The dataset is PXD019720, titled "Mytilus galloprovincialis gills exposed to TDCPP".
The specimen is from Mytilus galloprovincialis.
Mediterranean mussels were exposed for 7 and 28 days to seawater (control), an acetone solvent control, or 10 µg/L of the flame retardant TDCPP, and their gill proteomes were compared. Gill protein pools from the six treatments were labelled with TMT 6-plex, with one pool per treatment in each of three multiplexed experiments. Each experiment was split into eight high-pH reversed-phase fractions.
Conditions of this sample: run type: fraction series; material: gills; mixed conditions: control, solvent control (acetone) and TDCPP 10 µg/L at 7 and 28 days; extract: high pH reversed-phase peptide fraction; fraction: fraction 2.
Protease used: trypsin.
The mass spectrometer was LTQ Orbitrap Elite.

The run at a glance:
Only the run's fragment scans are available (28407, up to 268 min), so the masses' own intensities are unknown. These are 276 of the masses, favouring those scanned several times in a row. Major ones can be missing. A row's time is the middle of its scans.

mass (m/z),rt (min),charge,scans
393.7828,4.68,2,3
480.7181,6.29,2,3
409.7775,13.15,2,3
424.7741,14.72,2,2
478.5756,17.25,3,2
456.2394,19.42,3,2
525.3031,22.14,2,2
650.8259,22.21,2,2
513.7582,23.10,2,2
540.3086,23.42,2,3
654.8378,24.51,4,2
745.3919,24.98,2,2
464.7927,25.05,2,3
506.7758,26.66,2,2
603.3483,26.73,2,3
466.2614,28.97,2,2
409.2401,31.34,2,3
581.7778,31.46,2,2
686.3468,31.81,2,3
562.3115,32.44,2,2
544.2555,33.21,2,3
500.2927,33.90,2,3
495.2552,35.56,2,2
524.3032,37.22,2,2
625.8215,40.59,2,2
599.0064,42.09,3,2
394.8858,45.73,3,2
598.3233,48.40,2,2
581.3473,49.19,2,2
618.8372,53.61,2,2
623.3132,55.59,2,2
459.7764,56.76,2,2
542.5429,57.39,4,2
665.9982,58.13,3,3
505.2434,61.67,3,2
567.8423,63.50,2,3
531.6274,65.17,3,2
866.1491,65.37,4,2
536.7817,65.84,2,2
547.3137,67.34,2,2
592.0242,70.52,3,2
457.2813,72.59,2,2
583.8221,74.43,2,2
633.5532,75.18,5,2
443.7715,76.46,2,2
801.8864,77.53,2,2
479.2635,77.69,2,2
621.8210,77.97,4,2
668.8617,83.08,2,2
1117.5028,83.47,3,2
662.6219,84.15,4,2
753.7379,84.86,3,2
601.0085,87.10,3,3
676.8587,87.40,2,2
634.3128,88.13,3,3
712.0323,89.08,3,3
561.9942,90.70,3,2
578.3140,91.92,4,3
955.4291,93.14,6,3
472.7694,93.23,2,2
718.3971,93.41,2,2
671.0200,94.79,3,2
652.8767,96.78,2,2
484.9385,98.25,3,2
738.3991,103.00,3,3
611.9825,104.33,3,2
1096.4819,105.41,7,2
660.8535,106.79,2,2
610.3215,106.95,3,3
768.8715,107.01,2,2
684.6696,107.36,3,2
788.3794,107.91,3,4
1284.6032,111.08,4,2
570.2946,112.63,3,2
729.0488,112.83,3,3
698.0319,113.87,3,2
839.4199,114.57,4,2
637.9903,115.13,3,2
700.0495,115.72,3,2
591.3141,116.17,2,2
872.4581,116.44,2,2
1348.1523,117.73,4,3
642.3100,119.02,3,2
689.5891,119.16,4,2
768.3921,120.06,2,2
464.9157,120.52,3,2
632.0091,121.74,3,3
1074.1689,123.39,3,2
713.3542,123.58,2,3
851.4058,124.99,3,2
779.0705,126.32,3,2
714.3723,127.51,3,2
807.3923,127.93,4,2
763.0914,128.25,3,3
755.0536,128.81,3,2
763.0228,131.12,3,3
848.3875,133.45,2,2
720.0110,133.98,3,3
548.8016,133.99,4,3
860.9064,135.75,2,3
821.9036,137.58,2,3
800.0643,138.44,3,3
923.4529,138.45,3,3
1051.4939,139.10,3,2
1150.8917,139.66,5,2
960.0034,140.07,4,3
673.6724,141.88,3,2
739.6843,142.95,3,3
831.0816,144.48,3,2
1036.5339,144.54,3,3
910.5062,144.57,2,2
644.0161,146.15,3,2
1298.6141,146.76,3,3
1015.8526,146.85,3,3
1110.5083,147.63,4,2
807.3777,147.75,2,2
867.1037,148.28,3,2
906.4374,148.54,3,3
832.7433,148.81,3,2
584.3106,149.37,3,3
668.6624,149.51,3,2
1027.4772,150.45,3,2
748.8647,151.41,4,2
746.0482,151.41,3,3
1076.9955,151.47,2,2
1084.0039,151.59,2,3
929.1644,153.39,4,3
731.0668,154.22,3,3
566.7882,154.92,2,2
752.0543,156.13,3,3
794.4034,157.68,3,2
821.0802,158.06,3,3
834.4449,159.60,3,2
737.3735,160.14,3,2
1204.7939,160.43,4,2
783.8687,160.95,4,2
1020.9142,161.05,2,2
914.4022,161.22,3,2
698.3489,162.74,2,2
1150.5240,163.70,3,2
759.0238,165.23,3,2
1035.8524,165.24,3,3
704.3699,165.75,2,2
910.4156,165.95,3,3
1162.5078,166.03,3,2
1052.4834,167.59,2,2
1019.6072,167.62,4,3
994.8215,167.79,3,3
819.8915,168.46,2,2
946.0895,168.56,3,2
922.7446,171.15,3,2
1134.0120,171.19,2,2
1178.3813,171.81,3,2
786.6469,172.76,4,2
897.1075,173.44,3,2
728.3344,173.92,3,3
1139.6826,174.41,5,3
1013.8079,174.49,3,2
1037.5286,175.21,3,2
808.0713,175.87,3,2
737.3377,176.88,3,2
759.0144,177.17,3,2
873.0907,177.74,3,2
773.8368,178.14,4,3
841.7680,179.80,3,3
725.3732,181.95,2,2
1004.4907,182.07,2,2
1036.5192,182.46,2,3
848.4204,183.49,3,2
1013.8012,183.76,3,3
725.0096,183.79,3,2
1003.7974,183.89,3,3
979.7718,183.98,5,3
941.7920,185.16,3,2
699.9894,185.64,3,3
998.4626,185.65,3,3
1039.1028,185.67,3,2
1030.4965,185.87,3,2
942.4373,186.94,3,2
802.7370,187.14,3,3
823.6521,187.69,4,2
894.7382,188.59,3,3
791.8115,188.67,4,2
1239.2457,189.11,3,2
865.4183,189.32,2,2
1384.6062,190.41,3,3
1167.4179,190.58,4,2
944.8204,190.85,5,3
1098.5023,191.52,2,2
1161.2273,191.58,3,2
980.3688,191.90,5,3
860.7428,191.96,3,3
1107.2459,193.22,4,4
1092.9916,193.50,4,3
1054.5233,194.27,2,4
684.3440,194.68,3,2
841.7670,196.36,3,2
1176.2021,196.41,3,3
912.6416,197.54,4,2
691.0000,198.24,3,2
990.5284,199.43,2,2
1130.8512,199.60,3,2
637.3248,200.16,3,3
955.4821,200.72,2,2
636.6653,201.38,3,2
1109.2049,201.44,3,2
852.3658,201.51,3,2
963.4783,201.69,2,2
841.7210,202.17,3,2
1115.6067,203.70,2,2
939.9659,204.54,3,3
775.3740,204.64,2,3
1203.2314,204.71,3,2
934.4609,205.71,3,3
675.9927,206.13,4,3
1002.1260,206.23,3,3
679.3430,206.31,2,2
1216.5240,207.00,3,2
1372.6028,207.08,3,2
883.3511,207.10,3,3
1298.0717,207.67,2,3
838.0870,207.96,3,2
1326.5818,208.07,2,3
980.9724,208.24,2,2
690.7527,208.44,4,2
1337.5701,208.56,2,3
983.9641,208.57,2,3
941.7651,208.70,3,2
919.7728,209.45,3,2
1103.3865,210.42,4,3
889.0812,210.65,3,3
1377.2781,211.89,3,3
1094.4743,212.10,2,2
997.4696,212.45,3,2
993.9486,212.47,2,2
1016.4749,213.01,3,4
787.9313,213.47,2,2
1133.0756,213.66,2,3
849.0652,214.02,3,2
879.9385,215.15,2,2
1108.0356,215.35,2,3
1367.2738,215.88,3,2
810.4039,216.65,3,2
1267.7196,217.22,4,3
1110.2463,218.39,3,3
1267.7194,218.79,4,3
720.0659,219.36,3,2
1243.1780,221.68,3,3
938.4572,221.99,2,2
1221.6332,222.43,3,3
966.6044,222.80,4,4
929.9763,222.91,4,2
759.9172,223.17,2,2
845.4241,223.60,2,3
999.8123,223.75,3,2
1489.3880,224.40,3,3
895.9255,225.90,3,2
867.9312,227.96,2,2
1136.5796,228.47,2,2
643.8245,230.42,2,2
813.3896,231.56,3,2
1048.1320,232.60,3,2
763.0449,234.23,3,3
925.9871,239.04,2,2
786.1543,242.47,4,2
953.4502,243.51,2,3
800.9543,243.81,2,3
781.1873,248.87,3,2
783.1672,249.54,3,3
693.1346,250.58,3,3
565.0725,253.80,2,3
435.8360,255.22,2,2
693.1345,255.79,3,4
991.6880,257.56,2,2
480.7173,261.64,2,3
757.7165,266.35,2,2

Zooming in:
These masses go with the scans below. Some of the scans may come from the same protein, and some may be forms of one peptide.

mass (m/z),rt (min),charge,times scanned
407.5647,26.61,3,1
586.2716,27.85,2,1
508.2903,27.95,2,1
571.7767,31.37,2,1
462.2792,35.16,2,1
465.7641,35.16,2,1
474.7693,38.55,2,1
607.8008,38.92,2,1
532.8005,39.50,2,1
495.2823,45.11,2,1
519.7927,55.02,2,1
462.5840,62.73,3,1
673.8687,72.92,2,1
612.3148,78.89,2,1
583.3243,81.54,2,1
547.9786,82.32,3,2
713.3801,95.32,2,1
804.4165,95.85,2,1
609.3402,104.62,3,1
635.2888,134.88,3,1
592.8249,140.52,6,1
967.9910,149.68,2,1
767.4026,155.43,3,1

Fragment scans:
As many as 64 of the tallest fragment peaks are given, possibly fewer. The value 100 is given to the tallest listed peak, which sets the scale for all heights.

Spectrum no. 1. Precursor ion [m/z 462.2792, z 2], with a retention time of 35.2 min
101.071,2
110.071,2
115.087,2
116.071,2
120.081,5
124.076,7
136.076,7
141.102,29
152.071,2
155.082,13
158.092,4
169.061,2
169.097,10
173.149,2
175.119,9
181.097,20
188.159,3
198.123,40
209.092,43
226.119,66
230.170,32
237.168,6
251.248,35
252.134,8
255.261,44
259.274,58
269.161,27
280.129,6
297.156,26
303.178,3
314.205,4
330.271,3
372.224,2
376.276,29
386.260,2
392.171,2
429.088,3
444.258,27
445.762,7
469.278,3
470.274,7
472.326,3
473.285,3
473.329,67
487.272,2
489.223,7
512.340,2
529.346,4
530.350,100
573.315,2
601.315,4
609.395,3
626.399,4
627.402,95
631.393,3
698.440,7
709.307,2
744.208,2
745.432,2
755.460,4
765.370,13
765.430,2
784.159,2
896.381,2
Peptide call: APQPPGK[+229.1629] (70%); else APQPGPK[+229.1629] (10%)
Two adjacent residues could be the other way round.
From: A-kinase anchor protein 2 C-terminal domain-containing protein (MGAL_10B064131, A0A8B6H5M6), if the peptide is right
Marked peaks (top candidate): 376.276 y1+, 530.350 y3+, 627.402 y4+, 314.205 y4++, 755.460 y5+, 169.097 b2+, 297.156 b3+, 512.340 y3-H2O+, 609.395 y4-H2O+, 280.129 b3-NH3+, 141.102 a2+, 269.161 a3+, 252.134 internal-PPG, 101.071 imm(Q), 230.170 tag ion

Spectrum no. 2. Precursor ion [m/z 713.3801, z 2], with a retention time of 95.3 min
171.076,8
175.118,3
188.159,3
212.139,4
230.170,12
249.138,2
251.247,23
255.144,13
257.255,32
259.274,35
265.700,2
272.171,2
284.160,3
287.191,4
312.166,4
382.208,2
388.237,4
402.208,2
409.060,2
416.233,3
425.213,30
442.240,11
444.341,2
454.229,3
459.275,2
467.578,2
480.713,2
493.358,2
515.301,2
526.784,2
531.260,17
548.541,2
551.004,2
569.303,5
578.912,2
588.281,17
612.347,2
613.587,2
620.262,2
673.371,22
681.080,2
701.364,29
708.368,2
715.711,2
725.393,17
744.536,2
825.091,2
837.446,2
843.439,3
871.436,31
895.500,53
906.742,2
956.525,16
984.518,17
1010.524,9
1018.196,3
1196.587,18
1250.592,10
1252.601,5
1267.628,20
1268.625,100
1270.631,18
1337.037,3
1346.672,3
Peptide call: [+229.1629]-GEDGLP[+15.9949]GLP[+15.9949]GPR (75%)
From: Collagen, type IV, alpha (MGAL_10B042321, A0A8B6CLB1), if the peptide is right
Marked peaks: 175.118 y1+, 272.171 y2+, 442.240 y4+, 612.347 y6+, 725.393 y7+, 895.500 y9+, 1010.524 y10+, 287.191 b1+, 416.233 b2+, 531.260 b3+, 588.281 b4+, 701.364 b5+, 871.436 b7+, 984.518 b8+, 255.144 y2-NH3+, 312.166 y3-NH3+, 425.213 y4-NH3+, 708.368 y7-NH3+, 388.237 a2+, 673.371 a5+, 843.439 a7+, 956.525 a8+, 171.076 internal-P[+15.9949]G, 284.160 internal-GLP[+15.9949], 454.229 internal-P[+15.9949]GLP[+15.9949]G, 230.170 tag ion

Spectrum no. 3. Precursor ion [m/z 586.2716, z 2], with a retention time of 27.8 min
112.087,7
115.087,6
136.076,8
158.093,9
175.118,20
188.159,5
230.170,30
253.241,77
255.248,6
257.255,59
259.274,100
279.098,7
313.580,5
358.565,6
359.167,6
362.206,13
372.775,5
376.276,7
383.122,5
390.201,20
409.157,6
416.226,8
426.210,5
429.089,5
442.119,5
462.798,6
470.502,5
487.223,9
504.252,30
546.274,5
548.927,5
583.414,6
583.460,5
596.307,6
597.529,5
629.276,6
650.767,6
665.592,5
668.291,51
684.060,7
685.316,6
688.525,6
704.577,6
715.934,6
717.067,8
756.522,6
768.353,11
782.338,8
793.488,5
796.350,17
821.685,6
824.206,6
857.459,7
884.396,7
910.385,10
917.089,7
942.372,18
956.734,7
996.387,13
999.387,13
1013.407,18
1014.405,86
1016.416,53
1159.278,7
Peptide call: [+229.1629]-C[+57.0215]YDQNSR (60%)
From: Phospholipase A2 (MGAL_10B049017, A0A8B6FZU3), if the peptide is right
Marked peaks: 175.118 y1+, 504.252 y4+, 782.338 y6+, 390.201 b1+, 668.291 b3+, 796.350 b4+, 910.385 b5+, 158.093 y1-NH3+, 359.167 y3-NH3+, 487.223 y4-NH3+, 362.206 a1+, 768.353 a4+, 112.087 imm(R-NH3), 136.076 imm(Y), 230.170 tag ion

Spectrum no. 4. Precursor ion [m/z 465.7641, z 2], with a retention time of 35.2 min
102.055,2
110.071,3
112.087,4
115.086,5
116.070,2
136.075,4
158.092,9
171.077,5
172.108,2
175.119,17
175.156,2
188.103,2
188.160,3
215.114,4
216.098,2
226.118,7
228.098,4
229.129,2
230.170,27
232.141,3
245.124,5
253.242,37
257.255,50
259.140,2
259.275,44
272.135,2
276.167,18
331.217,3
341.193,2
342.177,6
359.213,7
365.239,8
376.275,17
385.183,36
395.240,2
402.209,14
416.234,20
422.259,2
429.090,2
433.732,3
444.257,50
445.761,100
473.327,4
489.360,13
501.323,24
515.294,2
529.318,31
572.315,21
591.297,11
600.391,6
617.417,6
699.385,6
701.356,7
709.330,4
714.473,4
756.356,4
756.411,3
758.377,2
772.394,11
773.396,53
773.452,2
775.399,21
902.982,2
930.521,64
Peptide call: [+229.1629]-EGLP[+15.9949]GGR (65%)
From: Collagen, type IV, alpha (MGAL_10B042321, A0A8B6CLB1), if the peptide is right
Marked peaks: 175.119 y1+, 232.141 y2+, 402.209 y4+, 515.294 y5+, 572.315 y6+, 359.213 b1+, 416.234 b2+, 529.318 b3+, 699.385 b5+, 756.411 b6+, 158.092 y1-NH3+, 215.114 y2-NH3+, 272.135 y3-NH3+, 385.183 y4-NH3+, 331.217 a1+, 501.323 a3+, 930.521 p+, 228.098 internal-P[+15.9949]GG, 102.055 imm(E), 112.087 imm(R-NH3), 230.170 tag ion

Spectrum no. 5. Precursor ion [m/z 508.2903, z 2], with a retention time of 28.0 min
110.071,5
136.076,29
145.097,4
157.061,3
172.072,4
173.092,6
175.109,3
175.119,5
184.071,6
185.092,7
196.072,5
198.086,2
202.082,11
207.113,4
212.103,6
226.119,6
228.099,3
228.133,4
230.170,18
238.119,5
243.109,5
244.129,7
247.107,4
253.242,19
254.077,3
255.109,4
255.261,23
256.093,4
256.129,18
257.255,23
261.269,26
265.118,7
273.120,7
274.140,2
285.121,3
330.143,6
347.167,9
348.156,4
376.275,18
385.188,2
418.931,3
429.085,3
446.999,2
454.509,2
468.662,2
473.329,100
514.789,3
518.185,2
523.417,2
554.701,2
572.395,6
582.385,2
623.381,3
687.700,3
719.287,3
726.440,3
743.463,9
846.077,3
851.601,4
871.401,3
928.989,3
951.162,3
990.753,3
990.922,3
Peptide call: NSAGNVPK[+229.1629] (99%)
From: Apoptosis inhibitor 5 (MGAL_10B004225, A0A8B6BZA9)
Marked peaks: 376.275 y1+, 473.329 y2+, 572.395 y3+, 743.463 y5+, 202.082 b2+, 273.120 b3+, 330.143 b4+, 726.440 y5-NH3+, 184.071 b2-H2O+, 255.109 b3-H2O+, 256.093 b3-NH3+, 243.109 internal-AGN, 230.170 tag ion

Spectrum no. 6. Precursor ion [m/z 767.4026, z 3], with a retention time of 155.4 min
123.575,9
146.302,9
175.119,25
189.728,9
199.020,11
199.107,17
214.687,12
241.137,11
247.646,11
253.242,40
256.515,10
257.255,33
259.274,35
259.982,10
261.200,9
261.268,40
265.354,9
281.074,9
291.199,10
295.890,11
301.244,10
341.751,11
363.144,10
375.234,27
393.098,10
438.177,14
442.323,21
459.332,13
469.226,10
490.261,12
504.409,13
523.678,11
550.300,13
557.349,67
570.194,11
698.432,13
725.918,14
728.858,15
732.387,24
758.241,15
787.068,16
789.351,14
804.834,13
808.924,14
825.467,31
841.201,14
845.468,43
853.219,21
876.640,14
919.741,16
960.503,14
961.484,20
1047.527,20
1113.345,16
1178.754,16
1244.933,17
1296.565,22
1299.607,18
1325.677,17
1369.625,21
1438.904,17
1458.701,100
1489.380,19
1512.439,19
Peptide call: [+229.1629]-VLDERPENASDIIEDISR (99%)
From: Radial spoke head protein 4A (MGAL_10B056313, A0A8B6FT60)
Marked peaks: 175.119 y1+, 375.234 y3+, 490.261 y4+, 732.387 y6+, 845.468 y7+, 960.503 y8+, 1047.527 y9+, 1458.701 y13+, 442.323 b2+, 557.349 b3+, 825.467 b5-NH3+, 301.244 a1+

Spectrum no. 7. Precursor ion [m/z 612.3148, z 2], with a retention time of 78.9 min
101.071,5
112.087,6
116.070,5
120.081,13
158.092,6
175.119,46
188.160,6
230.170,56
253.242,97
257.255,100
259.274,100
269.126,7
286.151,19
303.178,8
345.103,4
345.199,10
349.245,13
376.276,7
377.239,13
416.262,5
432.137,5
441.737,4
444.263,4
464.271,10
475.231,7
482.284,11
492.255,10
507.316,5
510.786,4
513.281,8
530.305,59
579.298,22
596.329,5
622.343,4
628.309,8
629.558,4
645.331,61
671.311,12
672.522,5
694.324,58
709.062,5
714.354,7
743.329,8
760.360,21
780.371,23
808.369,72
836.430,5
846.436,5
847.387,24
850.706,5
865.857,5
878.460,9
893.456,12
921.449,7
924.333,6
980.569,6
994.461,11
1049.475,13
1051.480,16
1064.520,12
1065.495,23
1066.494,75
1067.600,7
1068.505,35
Peptide call: [+229.1629]-FSN[+0.9840]DNIQR (99%)
From: Tektin (MGAL_10B026084, A0A8B6GHQ1)
Marked peaks: 175.119 y1+, 303.178 y2+, 416.262 y3+, 530.305 y4+, 645.331 y5+, 760.360 y6+, 847.387 y7+, 377.239 b1+, 464.271 b2+, 579.298 b3+, 694.324 b4+, 808.369 b5+, 921.449 b6+, 158.092 y1-NH3+, 286.151 y2-NH3+, 513.281 y4-NH3+, 628.309 y5-NH3+, 743.329 y6-NH3+, 349.245 a1+, 780.371 a5+, 893.456 a6+, 345.103 internal-N[+0.9840]DN, 432.137 internal-SN[+0.9840]DN, 101.071 imm(Q), 112.087 imm(R-NH3), 120.081 imm(F), 230.170 tag ion

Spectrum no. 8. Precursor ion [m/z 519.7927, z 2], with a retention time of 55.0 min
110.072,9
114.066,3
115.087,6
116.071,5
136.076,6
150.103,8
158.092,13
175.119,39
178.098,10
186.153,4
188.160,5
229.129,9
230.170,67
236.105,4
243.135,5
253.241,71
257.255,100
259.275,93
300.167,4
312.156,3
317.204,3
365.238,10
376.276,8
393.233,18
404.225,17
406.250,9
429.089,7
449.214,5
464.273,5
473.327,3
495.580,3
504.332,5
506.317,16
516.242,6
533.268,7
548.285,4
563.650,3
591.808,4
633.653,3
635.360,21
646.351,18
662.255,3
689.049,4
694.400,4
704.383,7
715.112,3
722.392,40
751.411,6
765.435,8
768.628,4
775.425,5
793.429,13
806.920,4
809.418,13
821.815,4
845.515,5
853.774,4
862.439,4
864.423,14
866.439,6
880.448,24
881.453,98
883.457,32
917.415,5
Peptide call: [+229.1629]-YIESAAR (99%)
From: UDPglucose 6-dehydrogenase (MGAL_10B028227, A0A8B6HJW6)
Marked peaks: 175.119 y1+, 404.225 y4+, 533.268 y5+, 646.351 y6+, 393.233 b1+, 506.317 b2+, 635.360 b3+, 722.392 b4+, 793.429 b5+, 158.092 y1-NH3+, 229.129 y2-NH3+, 300.167 y3-NH3+, 516.242 y5-NH3+, 704.383 b4-H2O+, 775.425 b5-H2O+, 365.238 a1+, 694.400 a4+, 765.435 a5+, 136.076 imm(Y), 230.170 tag ion

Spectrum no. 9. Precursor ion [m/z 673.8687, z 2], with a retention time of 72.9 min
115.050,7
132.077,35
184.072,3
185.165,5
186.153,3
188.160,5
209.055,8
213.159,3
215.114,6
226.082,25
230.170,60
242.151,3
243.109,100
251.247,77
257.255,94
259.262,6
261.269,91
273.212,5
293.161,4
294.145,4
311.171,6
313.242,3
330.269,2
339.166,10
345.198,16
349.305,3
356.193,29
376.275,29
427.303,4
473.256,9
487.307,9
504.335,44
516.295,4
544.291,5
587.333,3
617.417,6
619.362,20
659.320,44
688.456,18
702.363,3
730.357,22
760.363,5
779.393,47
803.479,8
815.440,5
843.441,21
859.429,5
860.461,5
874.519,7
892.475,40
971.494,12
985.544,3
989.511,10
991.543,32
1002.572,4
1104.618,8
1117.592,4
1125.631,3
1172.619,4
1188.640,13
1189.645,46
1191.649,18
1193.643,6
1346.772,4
Peptide call: NQIVIC[+57.0215]DQK[+229.1629] (99%)
From: FK506-binding protein 4/5 (MGAL_10B038088, A0A8B6G5C9)
Marked peaks: 376.275 y1+, 504.335 y2+, 619.362 y3+, 779.393 y4+, 892.475 y5+, 991.543 y6+, 1104.618 y7+, 243.109 b2+, 356.193 b3+, 487.307 y2-NH3+, 226.082 b2-NH3+, 339.166 b3-NH3+, 215.114 a2+, 230.170 tag ion

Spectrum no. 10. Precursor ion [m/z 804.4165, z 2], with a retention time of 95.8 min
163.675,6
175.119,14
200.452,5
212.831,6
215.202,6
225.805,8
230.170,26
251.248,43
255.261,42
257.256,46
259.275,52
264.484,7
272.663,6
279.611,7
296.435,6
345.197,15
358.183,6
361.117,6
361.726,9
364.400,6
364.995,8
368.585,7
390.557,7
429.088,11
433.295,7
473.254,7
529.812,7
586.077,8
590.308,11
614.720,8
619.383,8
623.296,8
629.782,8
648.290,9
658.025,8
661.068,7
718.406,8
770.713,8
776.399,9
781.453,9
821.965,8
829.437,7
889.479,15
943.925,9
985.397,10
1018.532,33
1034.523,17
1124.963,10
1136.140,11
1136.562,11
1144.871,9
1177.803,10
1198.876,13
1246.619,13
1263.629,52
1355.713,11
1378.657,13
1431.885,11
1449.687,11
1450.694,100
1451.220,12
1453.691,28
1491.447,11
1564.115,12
Peptide call: [+229.1629]-DQTTTLEVNMAR (99%)
From: Prefoldin subunit 3 (MGAL_10B048039, A0A8B6GC26)
Marked peaks: 175.119 y1+, 590.308 y5+, 1034.523 y9+, 1263.629 y11+, 345.197 b1+, 473.254 b2+, 776.399 b5+, 889.479 b6+, 1018.532 b7+, 1246.619 y11-NH3+, 230.170 tag ion

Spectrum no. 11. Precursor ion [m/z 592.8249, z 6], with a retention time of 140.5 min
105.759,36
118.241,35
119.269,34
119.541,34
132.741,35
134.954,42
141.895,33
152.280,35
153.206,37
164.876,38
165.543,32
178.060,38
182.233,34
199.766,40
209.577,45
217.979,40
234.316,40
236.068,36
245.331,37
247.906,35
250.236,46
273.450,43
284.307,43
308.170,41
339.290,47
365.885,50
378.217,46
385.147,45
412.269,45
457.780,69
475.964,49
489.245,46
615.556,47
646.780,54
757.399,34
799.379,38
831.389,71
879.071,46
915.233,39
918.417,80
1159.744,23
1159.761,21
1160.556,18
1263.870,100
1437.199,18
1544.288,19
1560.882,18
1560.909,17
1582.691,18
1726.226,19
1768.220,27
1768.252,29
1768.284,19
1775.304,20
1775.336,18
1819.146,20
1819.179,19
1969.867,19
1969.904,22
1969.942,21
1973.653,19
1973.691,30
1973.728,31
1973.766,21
Peptide call: unassigned

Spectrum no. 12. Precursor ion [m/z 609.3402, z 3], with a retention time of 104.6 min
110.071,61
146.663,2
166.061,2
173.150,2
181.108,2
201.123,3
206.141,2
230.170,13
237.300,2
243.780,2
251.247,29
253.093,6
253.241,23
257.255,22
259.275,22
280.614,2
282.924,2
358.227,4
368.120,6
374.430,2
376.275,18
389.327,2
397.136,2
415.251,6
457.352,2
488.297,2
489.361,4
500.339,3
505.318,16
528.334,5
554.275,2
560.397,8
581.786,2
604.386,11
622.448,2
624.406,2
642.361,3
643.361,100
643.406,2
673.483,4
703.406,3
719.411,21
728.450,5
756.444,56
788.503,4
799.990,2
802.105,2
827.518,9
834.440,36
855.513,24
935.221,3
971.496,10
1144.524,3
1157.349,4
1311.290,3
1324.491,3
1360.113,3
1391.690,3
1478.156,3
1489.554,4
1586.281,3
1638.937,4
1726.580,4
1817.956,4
Peptide call: [+229.1629]-QGIDLVHDDVEK[+229.1629] (99%)
From: Tektin (MGAL_10B037938, A0A8B6HQ37)
Marked peaks: 376.275 y1+, 505.318 y2+, 604.386 y3+, 719.411 y4+, 834.440 y5+, 971.496 y6+, 358.227 b1+, 415.251 b2+, 528.334 b3+, 643.361 b4+, 756.444 b5+, 855.513 b6+, 500.339 a3+, 728.450 a5+, 827.518 a6+, 253.093 internal-HD, 368.120 internal-HDD, 110.071 imm(H), 230.170 tag ion

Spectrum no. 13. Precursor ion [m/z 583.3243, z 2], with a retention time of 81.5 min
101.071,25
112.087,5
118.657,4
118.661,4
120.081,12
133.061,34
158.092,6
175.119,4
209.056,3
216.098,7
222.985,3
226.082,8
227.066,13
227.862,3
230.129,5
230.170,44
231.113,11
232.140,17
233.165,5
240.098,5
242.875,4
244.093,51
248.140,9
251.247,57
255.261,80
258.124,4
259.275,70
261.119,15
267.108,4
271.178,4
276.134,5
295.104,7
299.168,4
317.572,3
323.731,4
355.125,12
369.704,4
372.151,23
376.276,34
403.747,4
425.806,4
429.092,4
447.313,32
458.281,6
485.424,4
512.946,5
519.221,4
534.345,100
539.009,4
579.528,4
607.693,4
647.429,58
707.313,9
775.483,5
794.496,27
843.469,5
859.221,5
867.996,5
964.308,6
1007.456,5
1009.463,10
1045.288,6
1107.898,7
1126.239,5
Peptide call: DQQFISAK[+229.1629] (99%)
From: Radial spoke head protein 4A (MGAL_10B056313, A0A8B6FT60)
Marked peaks: 376.276 y1+, 447.313 y2+, 534.345 y3+, 647.429 y4+, 794.496 y5+, 244.093 b2+, 372.151 b3+, 519.221 b4+, 226.082 b2-H2O+, 227.066 b2-NH3+, 355.125 b3-NH3+, 216.098 a2+, 248.140 internal-QF-CO, 276.134 internal-QF, 101.071 imm(Q), 120.081 imm(F), 230.170 tag ion

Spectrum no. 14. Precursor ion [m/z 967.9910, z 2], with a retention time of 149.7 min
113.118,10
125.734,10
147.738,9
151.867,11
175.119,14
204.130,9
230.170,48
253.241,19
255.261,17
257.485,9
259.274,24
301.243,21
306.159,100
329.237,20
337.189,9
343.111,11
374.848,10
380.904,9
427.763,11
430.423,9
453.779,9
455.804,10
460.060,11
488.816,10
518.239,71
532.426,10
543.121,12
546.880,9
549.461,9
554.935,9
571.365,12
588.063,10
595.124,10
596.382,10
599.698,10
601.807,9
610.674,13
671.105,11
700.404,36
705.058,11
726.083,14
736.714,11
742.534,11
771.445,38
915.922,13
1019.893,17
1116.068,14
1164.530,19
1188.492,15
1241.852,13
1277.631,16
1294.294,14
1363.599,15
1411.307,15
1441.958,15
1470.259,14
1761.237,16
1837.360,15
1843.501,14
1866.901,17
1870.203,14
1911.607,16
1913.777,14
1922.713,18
Peptide call: [+229.1629]-VIEEAPSTFVDPDMR (99%)
From: Propionyl-CoA carboxylase alpha chain, mitochondrial (MGAL_10B025747, A0A8B6EHM7)
Marked peaks: 175.119 y1+, 306.159 y2+, 518.239 y4+, 1164.530 y10+, 329.237 b1+, 571.365 b3+, 700.404 b4+, 771.445 b5+, 301.243 a1+, 230.170 tag ion

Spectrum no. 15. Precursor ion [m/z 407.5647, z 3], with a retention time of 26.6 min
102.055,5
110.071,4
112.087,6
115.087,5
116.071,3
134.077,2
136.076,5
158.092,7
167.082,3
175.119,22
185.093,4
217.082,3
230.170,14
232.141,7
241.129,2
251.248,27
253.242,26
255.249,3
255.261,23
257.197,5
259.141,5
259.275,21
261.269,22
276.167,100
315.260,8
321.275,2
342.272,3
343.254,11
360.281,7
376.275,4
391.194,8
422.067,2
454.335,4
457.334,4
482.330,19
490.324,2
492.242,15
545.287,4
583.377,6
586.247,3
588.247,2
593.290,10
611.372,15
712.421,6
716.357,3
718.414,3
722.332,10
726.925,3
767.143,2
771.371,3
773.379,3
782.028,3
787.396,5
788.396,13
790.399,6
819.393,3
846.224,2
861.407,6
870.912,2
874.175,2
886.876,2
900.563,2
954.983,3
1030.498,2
Peptide call: [+229.1629]-IRETTDTR (99%)
From: Tektin (MGAL_10B037938, A0A8B6HQ37)
Marked peaks: 175.119 y1+, 276.167 y2+, 391.194 y3+, 492.242 y4+, 593.290 y5+, 722.332 y6+, 343.254 b1+, 158.092 y1-NH3+, 259.141 y2-NH3+, 861.407 y7-NH3+, 482.330 b2-NH3+, 611.372 b3-NH3+, 712.421 b4-NH3+, 315.260 a1+, 217.082 internal-TD, 102.055 imm(E), 112.087 imm(R-NH3), 230.170 tag ion

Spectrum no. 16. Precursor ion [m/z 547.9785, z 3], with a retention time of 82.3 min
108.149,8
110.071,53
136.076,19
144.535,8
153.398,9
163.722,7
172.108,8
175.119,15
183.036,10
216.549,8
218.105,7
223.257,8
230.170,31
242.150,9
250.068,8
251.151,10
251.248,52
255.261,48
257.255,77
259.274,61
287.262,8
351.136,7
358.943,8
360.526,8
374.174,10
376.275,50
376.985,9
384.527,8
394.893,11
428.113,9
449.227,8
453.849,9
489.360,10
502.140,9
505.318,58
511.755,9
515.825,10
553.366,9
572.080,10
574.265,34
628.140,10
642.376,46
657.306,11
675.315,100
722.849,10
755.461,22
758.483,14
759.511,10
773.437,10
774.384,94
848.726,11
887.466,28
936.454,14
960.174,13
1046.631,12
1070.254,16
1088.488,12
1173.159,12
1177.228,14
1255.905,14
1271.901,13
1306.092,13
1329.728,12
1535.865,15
Peptide call: [+229.1629]-NDDTVILHEK[+229.1629] (99%)
From: serine--tRNA ligase (MGAL_10B017460, A0A8B6DXE5)
Marked peaks: 376.275 y1+, 505.318 y2+, 642.376 y3+, 755.461 y4+, 574.265 b3+, 675.315 b4+, 774.384 b5+, 887.466 b6+, 657.306 b4-H2O+, 110.071 imm(H), 230.170 tag ion

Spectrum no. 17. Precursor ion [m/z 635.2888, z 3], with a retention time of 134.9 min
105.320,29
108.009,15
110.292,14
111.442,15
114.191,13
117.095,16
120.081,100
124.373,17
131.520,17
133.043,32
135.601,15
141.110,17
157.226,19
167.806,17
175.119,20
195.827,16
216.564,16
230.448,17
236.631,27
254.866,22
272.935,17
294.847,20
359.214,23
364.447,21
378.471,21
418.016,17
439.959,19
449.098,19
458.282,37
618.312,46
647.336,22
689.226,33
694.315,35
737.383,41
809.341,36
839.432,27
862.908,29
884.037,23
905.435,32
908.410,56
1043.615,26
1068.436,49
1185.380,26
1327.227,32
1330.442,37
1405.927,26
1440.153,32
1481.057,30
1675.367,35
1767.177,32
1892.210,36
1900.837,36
Peptide call: [+229.1629]-EVC[+57.0215]FAC[+57.0215]VDNEEFR (99%)
From: Clathrin heavy chain (MGAL_10B026917, A0A8B6GYC9)
Marked peaks: 175.119 y1+, 694.315 y5+, 809.341 y6+, 908.410 y7+, 1068.436 y8+, 359.214 b1+, 458.282 b2+, 618.312 b3+, 120.081 imm(F), 133.043 imm(C(cam))

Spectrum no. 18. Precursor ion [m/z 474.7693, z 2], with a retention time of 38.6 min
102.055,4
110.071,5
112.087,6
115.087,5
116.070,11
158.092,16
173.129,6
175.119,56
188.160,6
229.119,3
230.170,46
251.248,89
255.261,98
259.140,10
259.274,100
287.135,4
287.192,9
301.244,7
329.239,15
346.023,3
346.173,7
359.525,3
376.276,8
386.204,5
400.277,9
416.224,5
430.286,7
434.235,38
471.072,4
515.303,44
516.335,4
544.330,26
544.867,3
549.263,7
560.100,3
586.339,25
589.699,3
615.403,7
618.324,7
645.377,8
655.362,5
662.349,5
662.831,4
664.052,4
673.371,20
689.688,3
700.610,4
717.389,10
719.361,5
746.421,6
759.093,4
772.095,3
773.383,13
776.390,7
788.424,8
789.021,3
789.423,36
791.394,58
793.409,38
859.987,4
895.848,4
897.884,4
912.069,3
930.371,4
Peptide call: [+229.1629]-GIDASTR (95%)
From: Uncharacterized protein (MGAL_10B007320, A0A8B6BV63)
Marked peaks: 175.119 y1+, 434.235 y4+, 549.263 y5+, 662.349 y6+, 287.192 b1+, 400.277 b2+, 515.303 b3+, 586.339 b4+, 673.371 b5+, 158.092 y1-NH3+, 259.140 y2-NH3+, 346.173 y3-NH3+, 416.224 y4-H2O+, 655.362 b5-H2O+, 645.377 a5+, 112.087 imm(R-NH3), 230.170 tag ion

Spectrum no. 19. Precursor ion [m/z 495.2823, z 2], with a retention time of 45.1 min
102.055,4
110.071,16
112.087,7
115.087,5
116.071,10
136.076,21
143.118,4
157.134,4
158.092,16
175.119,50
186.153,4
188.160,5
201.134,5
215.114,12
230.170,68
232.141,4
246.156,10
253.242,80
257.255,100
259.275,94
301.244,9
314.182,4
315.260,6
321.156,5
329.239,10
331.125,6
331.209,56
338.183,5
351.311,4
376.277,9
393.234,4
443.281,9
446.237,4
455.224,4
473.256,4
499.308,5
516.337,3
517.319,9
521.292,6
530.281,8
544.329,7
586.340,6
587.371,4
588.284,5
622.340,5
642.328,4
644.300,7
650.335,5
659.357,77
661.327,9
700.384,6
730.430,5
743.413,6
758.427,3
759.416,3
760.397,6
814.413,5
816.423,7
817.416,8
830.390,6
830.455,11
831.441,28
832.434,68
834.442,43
Peptide call: [+229.1629]-VNTDVGR (90%)
From: Uncharacterized protein (MGAL_10B080405, A0A8B6C9Z4)
Marked peaks: 175.119 y1+, 232.141 y2+, 331.209 y3+, 446.237 y4+, 661.327 y6+, 329.239 b1+, 443.281 b2+, 544.329 b3+, 659.357 b4+, 758.427 b5+, 158.092 y1-NH3+, 215.114 y2-NH3+, 314.182 y3-NH3+, 644.300 y6-NH3+, 642.328 b4-NH3+, 301.244 a1+, 516.337 a3+, 730.430 a5+, 331.125 internal-NTD, 112.087 imm(R-NH3), 230.170 tag ion

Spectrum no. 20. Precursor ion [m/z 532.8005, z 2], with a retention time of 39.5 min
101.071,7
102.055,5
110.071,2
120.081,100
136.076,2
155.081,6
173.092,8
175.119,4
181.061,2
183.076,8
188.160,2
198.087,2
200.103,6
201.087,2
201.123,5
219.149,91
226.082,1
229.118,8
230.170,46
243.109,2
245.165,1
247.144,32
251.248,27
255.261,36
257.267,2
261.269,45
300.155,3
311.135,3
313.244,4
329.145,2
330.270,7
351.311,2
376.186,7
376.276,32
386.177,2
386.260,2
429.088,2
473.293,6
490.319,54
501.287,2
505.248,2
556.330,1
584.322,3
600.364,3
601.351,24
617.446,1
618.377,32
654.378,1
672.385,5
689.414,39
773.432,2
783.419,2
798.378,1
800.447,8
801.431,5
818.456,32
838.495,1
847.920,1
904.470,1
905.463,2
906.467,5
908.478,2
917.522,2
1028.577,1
Peptide call: FVEAQNK[+229.1629] (99%)
From: Uncharacterized protein (MGAL_10B077567, A0A8B6HIV7)
Marked peaks: 376.276 y1+, 490.319 y2+, 618.377 y3+, 689.414 y4+, 818.456 y5+, 917.522 y6+, 247.144 b2+, 376.186 b3+, 473.293 y2-NH3+, 600.364 y3-H2O+, 601.351 y3-NH3+, 672.385 y4-NH3+, 800.447 y5-H2O+, 801.431 y5-NH3+, 219.149 a2+, 173.092 internal-EA-CO, 183.076 internal-EA-H2O, 200.103 internal-AQ, 201.087 internal-EA, 201.123 internal-VE-CO, 229.118 internal-VE, 243.109 internal-QN, 300.155 internal-VEA, 311.135 internal-EAQ-H2O, 329.145 internal-EAQ, 101.071 imm(Q), 102.055 imm(E), 120.081 imm(F), 230.170 tag ion

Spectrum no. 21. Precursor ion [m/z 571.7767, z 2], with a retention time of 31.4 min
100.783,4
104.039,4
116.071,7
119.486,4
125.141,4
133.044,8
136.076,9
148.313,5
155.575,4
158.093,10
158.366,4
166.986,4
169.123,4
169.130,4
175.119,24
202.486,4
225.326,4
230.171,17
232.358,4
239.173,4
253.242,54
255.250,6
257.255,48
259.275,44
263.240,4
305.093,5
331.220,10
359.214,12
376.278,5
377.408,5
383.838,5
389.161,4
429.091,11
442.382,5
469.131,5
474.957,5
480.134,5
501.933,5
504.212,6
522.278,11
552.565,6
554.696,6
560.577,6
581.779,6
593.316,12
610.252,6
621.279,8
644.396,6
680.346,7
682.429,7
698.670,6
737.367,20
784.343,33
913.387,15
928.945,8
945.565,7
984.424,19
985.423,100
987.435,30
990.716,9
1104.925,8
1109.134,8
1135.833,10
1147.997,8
Peptide call: [+229.1629]-EYASGC[+57.0215]AR (98%)
From: Cilia- and flagella-associated protein 61 N-terminal domain-containing protein (MGAL_10B091724, A0A8B6H434)
Marked peaks: 175.119 y1+, 621.279 y6+, 784.343 y7+, 359.214 b1+, 522.278 b2+, 593.316 b3+, 680.346 b4+, 737.367 b5+, 158.093 y1-NH3+, 389.161 y3-NH3+, 331.220 a1+, 305.093 internal-SGC[+57.0215], 133.044 imm(C(cam)), 136.076 imm(Y), 230.171 tag ion

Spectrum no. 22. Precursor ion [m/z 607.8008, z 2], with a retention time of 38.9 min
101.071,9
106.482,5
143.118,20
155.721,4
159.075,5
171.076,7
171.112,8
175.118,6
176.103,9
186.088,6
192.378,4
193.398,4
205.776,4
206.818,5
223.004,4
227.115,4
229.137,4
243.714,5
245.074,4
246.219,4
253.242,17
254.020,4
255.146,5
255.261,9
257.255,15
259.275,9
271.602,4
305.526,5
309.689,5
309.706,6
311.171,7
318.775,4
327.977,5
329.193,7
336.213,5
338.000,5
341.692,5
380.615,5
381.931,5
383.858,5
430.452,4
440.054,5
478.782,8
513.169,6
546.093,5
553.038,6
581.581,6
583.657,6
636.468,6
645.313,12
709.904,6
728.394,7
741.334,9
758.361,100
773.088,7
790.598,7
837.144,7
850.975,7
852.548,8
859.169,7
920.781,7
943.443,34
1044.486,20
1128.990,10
Peptide call: GLTGQP[+15.9949]GMQGPR (85%)
From: Uncharacterized protein (MGAL_10B003274, A0A8B6EZW5)
Marked peaks: 175.118 y1+, 329.193 y3+, 645.313 y6+, 1044.486 y10+, 171.112 b2+, 255.146 y2-NH3+, 311.171 b4-H2O+, 143.118 a2+, 159.075 internal-TG, 171.076 internal-P[+15.9949]G, 186.088 internal-GQ, 101.071 imm(Q)

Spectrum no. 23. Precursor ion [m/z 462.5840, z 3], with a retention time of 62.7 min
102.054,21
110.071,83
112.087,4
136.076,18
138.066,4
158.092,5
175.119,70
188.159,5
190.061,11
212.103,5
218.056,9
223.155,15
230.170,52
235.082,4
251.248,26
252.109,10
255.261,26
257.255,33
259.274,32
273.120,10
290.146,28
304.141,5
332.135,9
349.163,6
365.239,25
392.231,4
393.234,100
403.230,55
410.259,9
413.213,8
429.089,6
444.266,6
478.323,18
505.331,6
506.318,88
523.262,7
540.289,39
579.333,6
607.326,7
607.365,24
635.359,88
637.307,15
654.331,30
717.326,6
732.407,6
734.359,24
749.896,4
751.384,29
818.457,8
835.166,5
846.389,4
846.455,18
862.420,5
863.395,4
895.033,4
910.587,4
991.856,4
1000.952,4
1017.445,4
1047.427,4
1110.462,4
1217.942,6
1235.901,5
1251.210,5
Peptide call: [+229.1629]-YIEPNHIDR (99%)
From: Propionyl-CoA carboxylase alpha chain, mitochondrial (MGAL_10B025747, A0A8B6EHM7)
Marked peaks: 175.119 y1+, 290.146 y2+, 403.230 y3+, 540.289 y4+, 654.331 y5+, 751.384 y6+, 393.234 b1+, 506.318 b2+, 635.359 b3+, 732.407 b4+, 846.455 b5+, 158.092 y1-NH3+, 273.120 y2-NH3+, 523.262 y4-NH3+, 637.307 y5-NH3+, 734.359 y6-NH3+, 862.420 y7-H2O+, 863.395 y7-NH3+, 365.239 a1+, 478.323 a2+, 607.365 a3+, 818.457 a5+, 212.103 internal-PN, 252.109 internal-NH, 349.163 internal-PNH, 102.054 imm(E), 110.071 imm(H), 112.087 imm(R-NH3), 136.076 imm(Y), 230.170 tag ion

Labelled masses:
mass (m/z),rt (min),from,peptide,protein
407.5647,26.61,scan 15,[+229.1629]-IRETTDTR,Tektin (A0A8B6HQ37)
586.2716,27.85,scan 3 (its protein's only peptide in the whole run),[+229.1629]-C[+57.0215]YDQNSR (uncertain),"Phospholipase A2 (A0A8B6FZU3), if the peptide is right (rests on one peptide)"
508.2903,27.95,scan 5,NSAGNVPK[+229.1629],Apoptosis inhibitor 5 (A0A8B6BZA9)
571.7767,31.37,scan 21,[+229.1629]-EYASGC[+57.0215]AR,Cilia- and flagella-associated protein 61 N-terminal domain-containing protein (A0A8B6H434)
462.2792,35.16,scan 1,APQPPGK[+229.1629] (uncertain),"A-kinase anchor protein 2 C-terminal domain-containing protein (A0A8B6H5M6), if the peptide is right"
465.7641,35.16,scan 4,[+229.1629]-EGLP[+15.9949]GGR (uncertain),"Collagen, type IV, alpha (A0A8B6CLB1), if the peptide is right"
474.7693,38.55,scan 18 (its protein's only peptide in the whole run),[+229.1629]-GIDASTR,Uncharacterized protein (A0A8B6BV63) (rests on one peptide)
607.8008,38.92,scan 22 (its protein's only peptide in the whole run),GLTGQP[+15.9949]GMQGPR,Uncharacterized protein (A0A8B6EZW5) (rests on one peptide)
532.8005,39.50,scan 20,FVEAQNK[+229.1629],Uncharacterized protein (A0A8B6HIV7)
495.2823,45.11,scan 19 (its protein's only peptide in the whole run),[+229.1629]-VNTDVGR,Uncharacterized protein (A0A8B6C9Z4) (rests on one peptide)
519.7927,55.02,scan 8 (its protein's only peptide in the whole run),[+229.1629]-YIESAAR,UDPglucose 6-dehydrogenase (A0A8B6HJW6) (rests on one peptide)
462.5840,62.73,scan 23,[+229.1629]-YIEPNHIDR,"Propionyl-CoA carboxylase alpha chain, mitochondrial (A0A8B6EHM7)"
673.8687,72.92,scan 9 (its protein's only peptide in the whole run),NQIVIC[+57.0215]DQK[+229.1629],FK506-binding protein 4/5 (A0A8B6G5C9) (rests on one peptide)
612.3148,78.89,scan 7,[+229.1629]-FSN[+0.9840]DNIQR,Tektin (A0A8B6GHQ1)
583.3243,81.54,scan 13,DQQFISAK[+229.1629],Radial spoke head protein 4A (A0A8B6FT60)
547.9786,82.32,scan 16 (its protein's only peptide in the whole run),[+229.1629]-NDDTVILHEK[+229.1629],serine--tRNA ligase (A0A8B6DXE5) (rests on one peptide)
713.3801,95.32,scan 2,[+229.1629]-GEDGLP[+15.9949]GLP[+15.9949]GPR (uncertain),"Collagen, type IV, alpha (A0A8B6CLB1), if the peptide is right"
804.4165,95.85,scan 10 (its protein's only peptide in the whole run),[+229.1629]-DQTTTLEVNMAR,Prefoldin subunit 3 (A0A8B6GC26) (rests on one peptide)
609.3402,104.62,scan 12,[+229.1629]-QGIDLVHDDVEK[+229.1629],Tektin (A0A8B6HQ37)
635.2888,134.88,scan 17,[+229.1629]-EVC[+57.0215]FAC[+57.0215]VDNEEFR,Clathrin heavy chain (A0A8B6GYC9)
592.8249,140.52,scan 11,unassigned,-
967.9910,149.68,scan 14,[+229.1629]-VIEEAPSTFVDPDMR,"Propionyl-CoA carboxylase alpha chain, mitochondrial (A0A8B6EHM7)"
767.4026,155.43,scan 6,[+229.1629]-VLDERPENASDIIEDISR,Radial spoke head protein 4A (A0A8B6FT60)

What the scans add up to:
- Scans 6 and 13: 2 peptides of Radial spoke head protein 4A (MGAL_10B056313, A0A8B6FT60). These scans cover residues 16-23 and 48-65 of its 528 residues.
- Scans 12 and 15: 2 peptides of Tektin (MGAL_10B037938, A0A8B6HQ37). These scans cover residues 200-211 and 345-352 of its 489 residues.
- Scans 14 and 23: 2 peptides of Propionyl-CoA carboxylase alpha chain, mitochondrial (MGAL_10B025747, A0A8B6EHM7). These scans cover residues 478-492 and 599-607 of its 908 residues.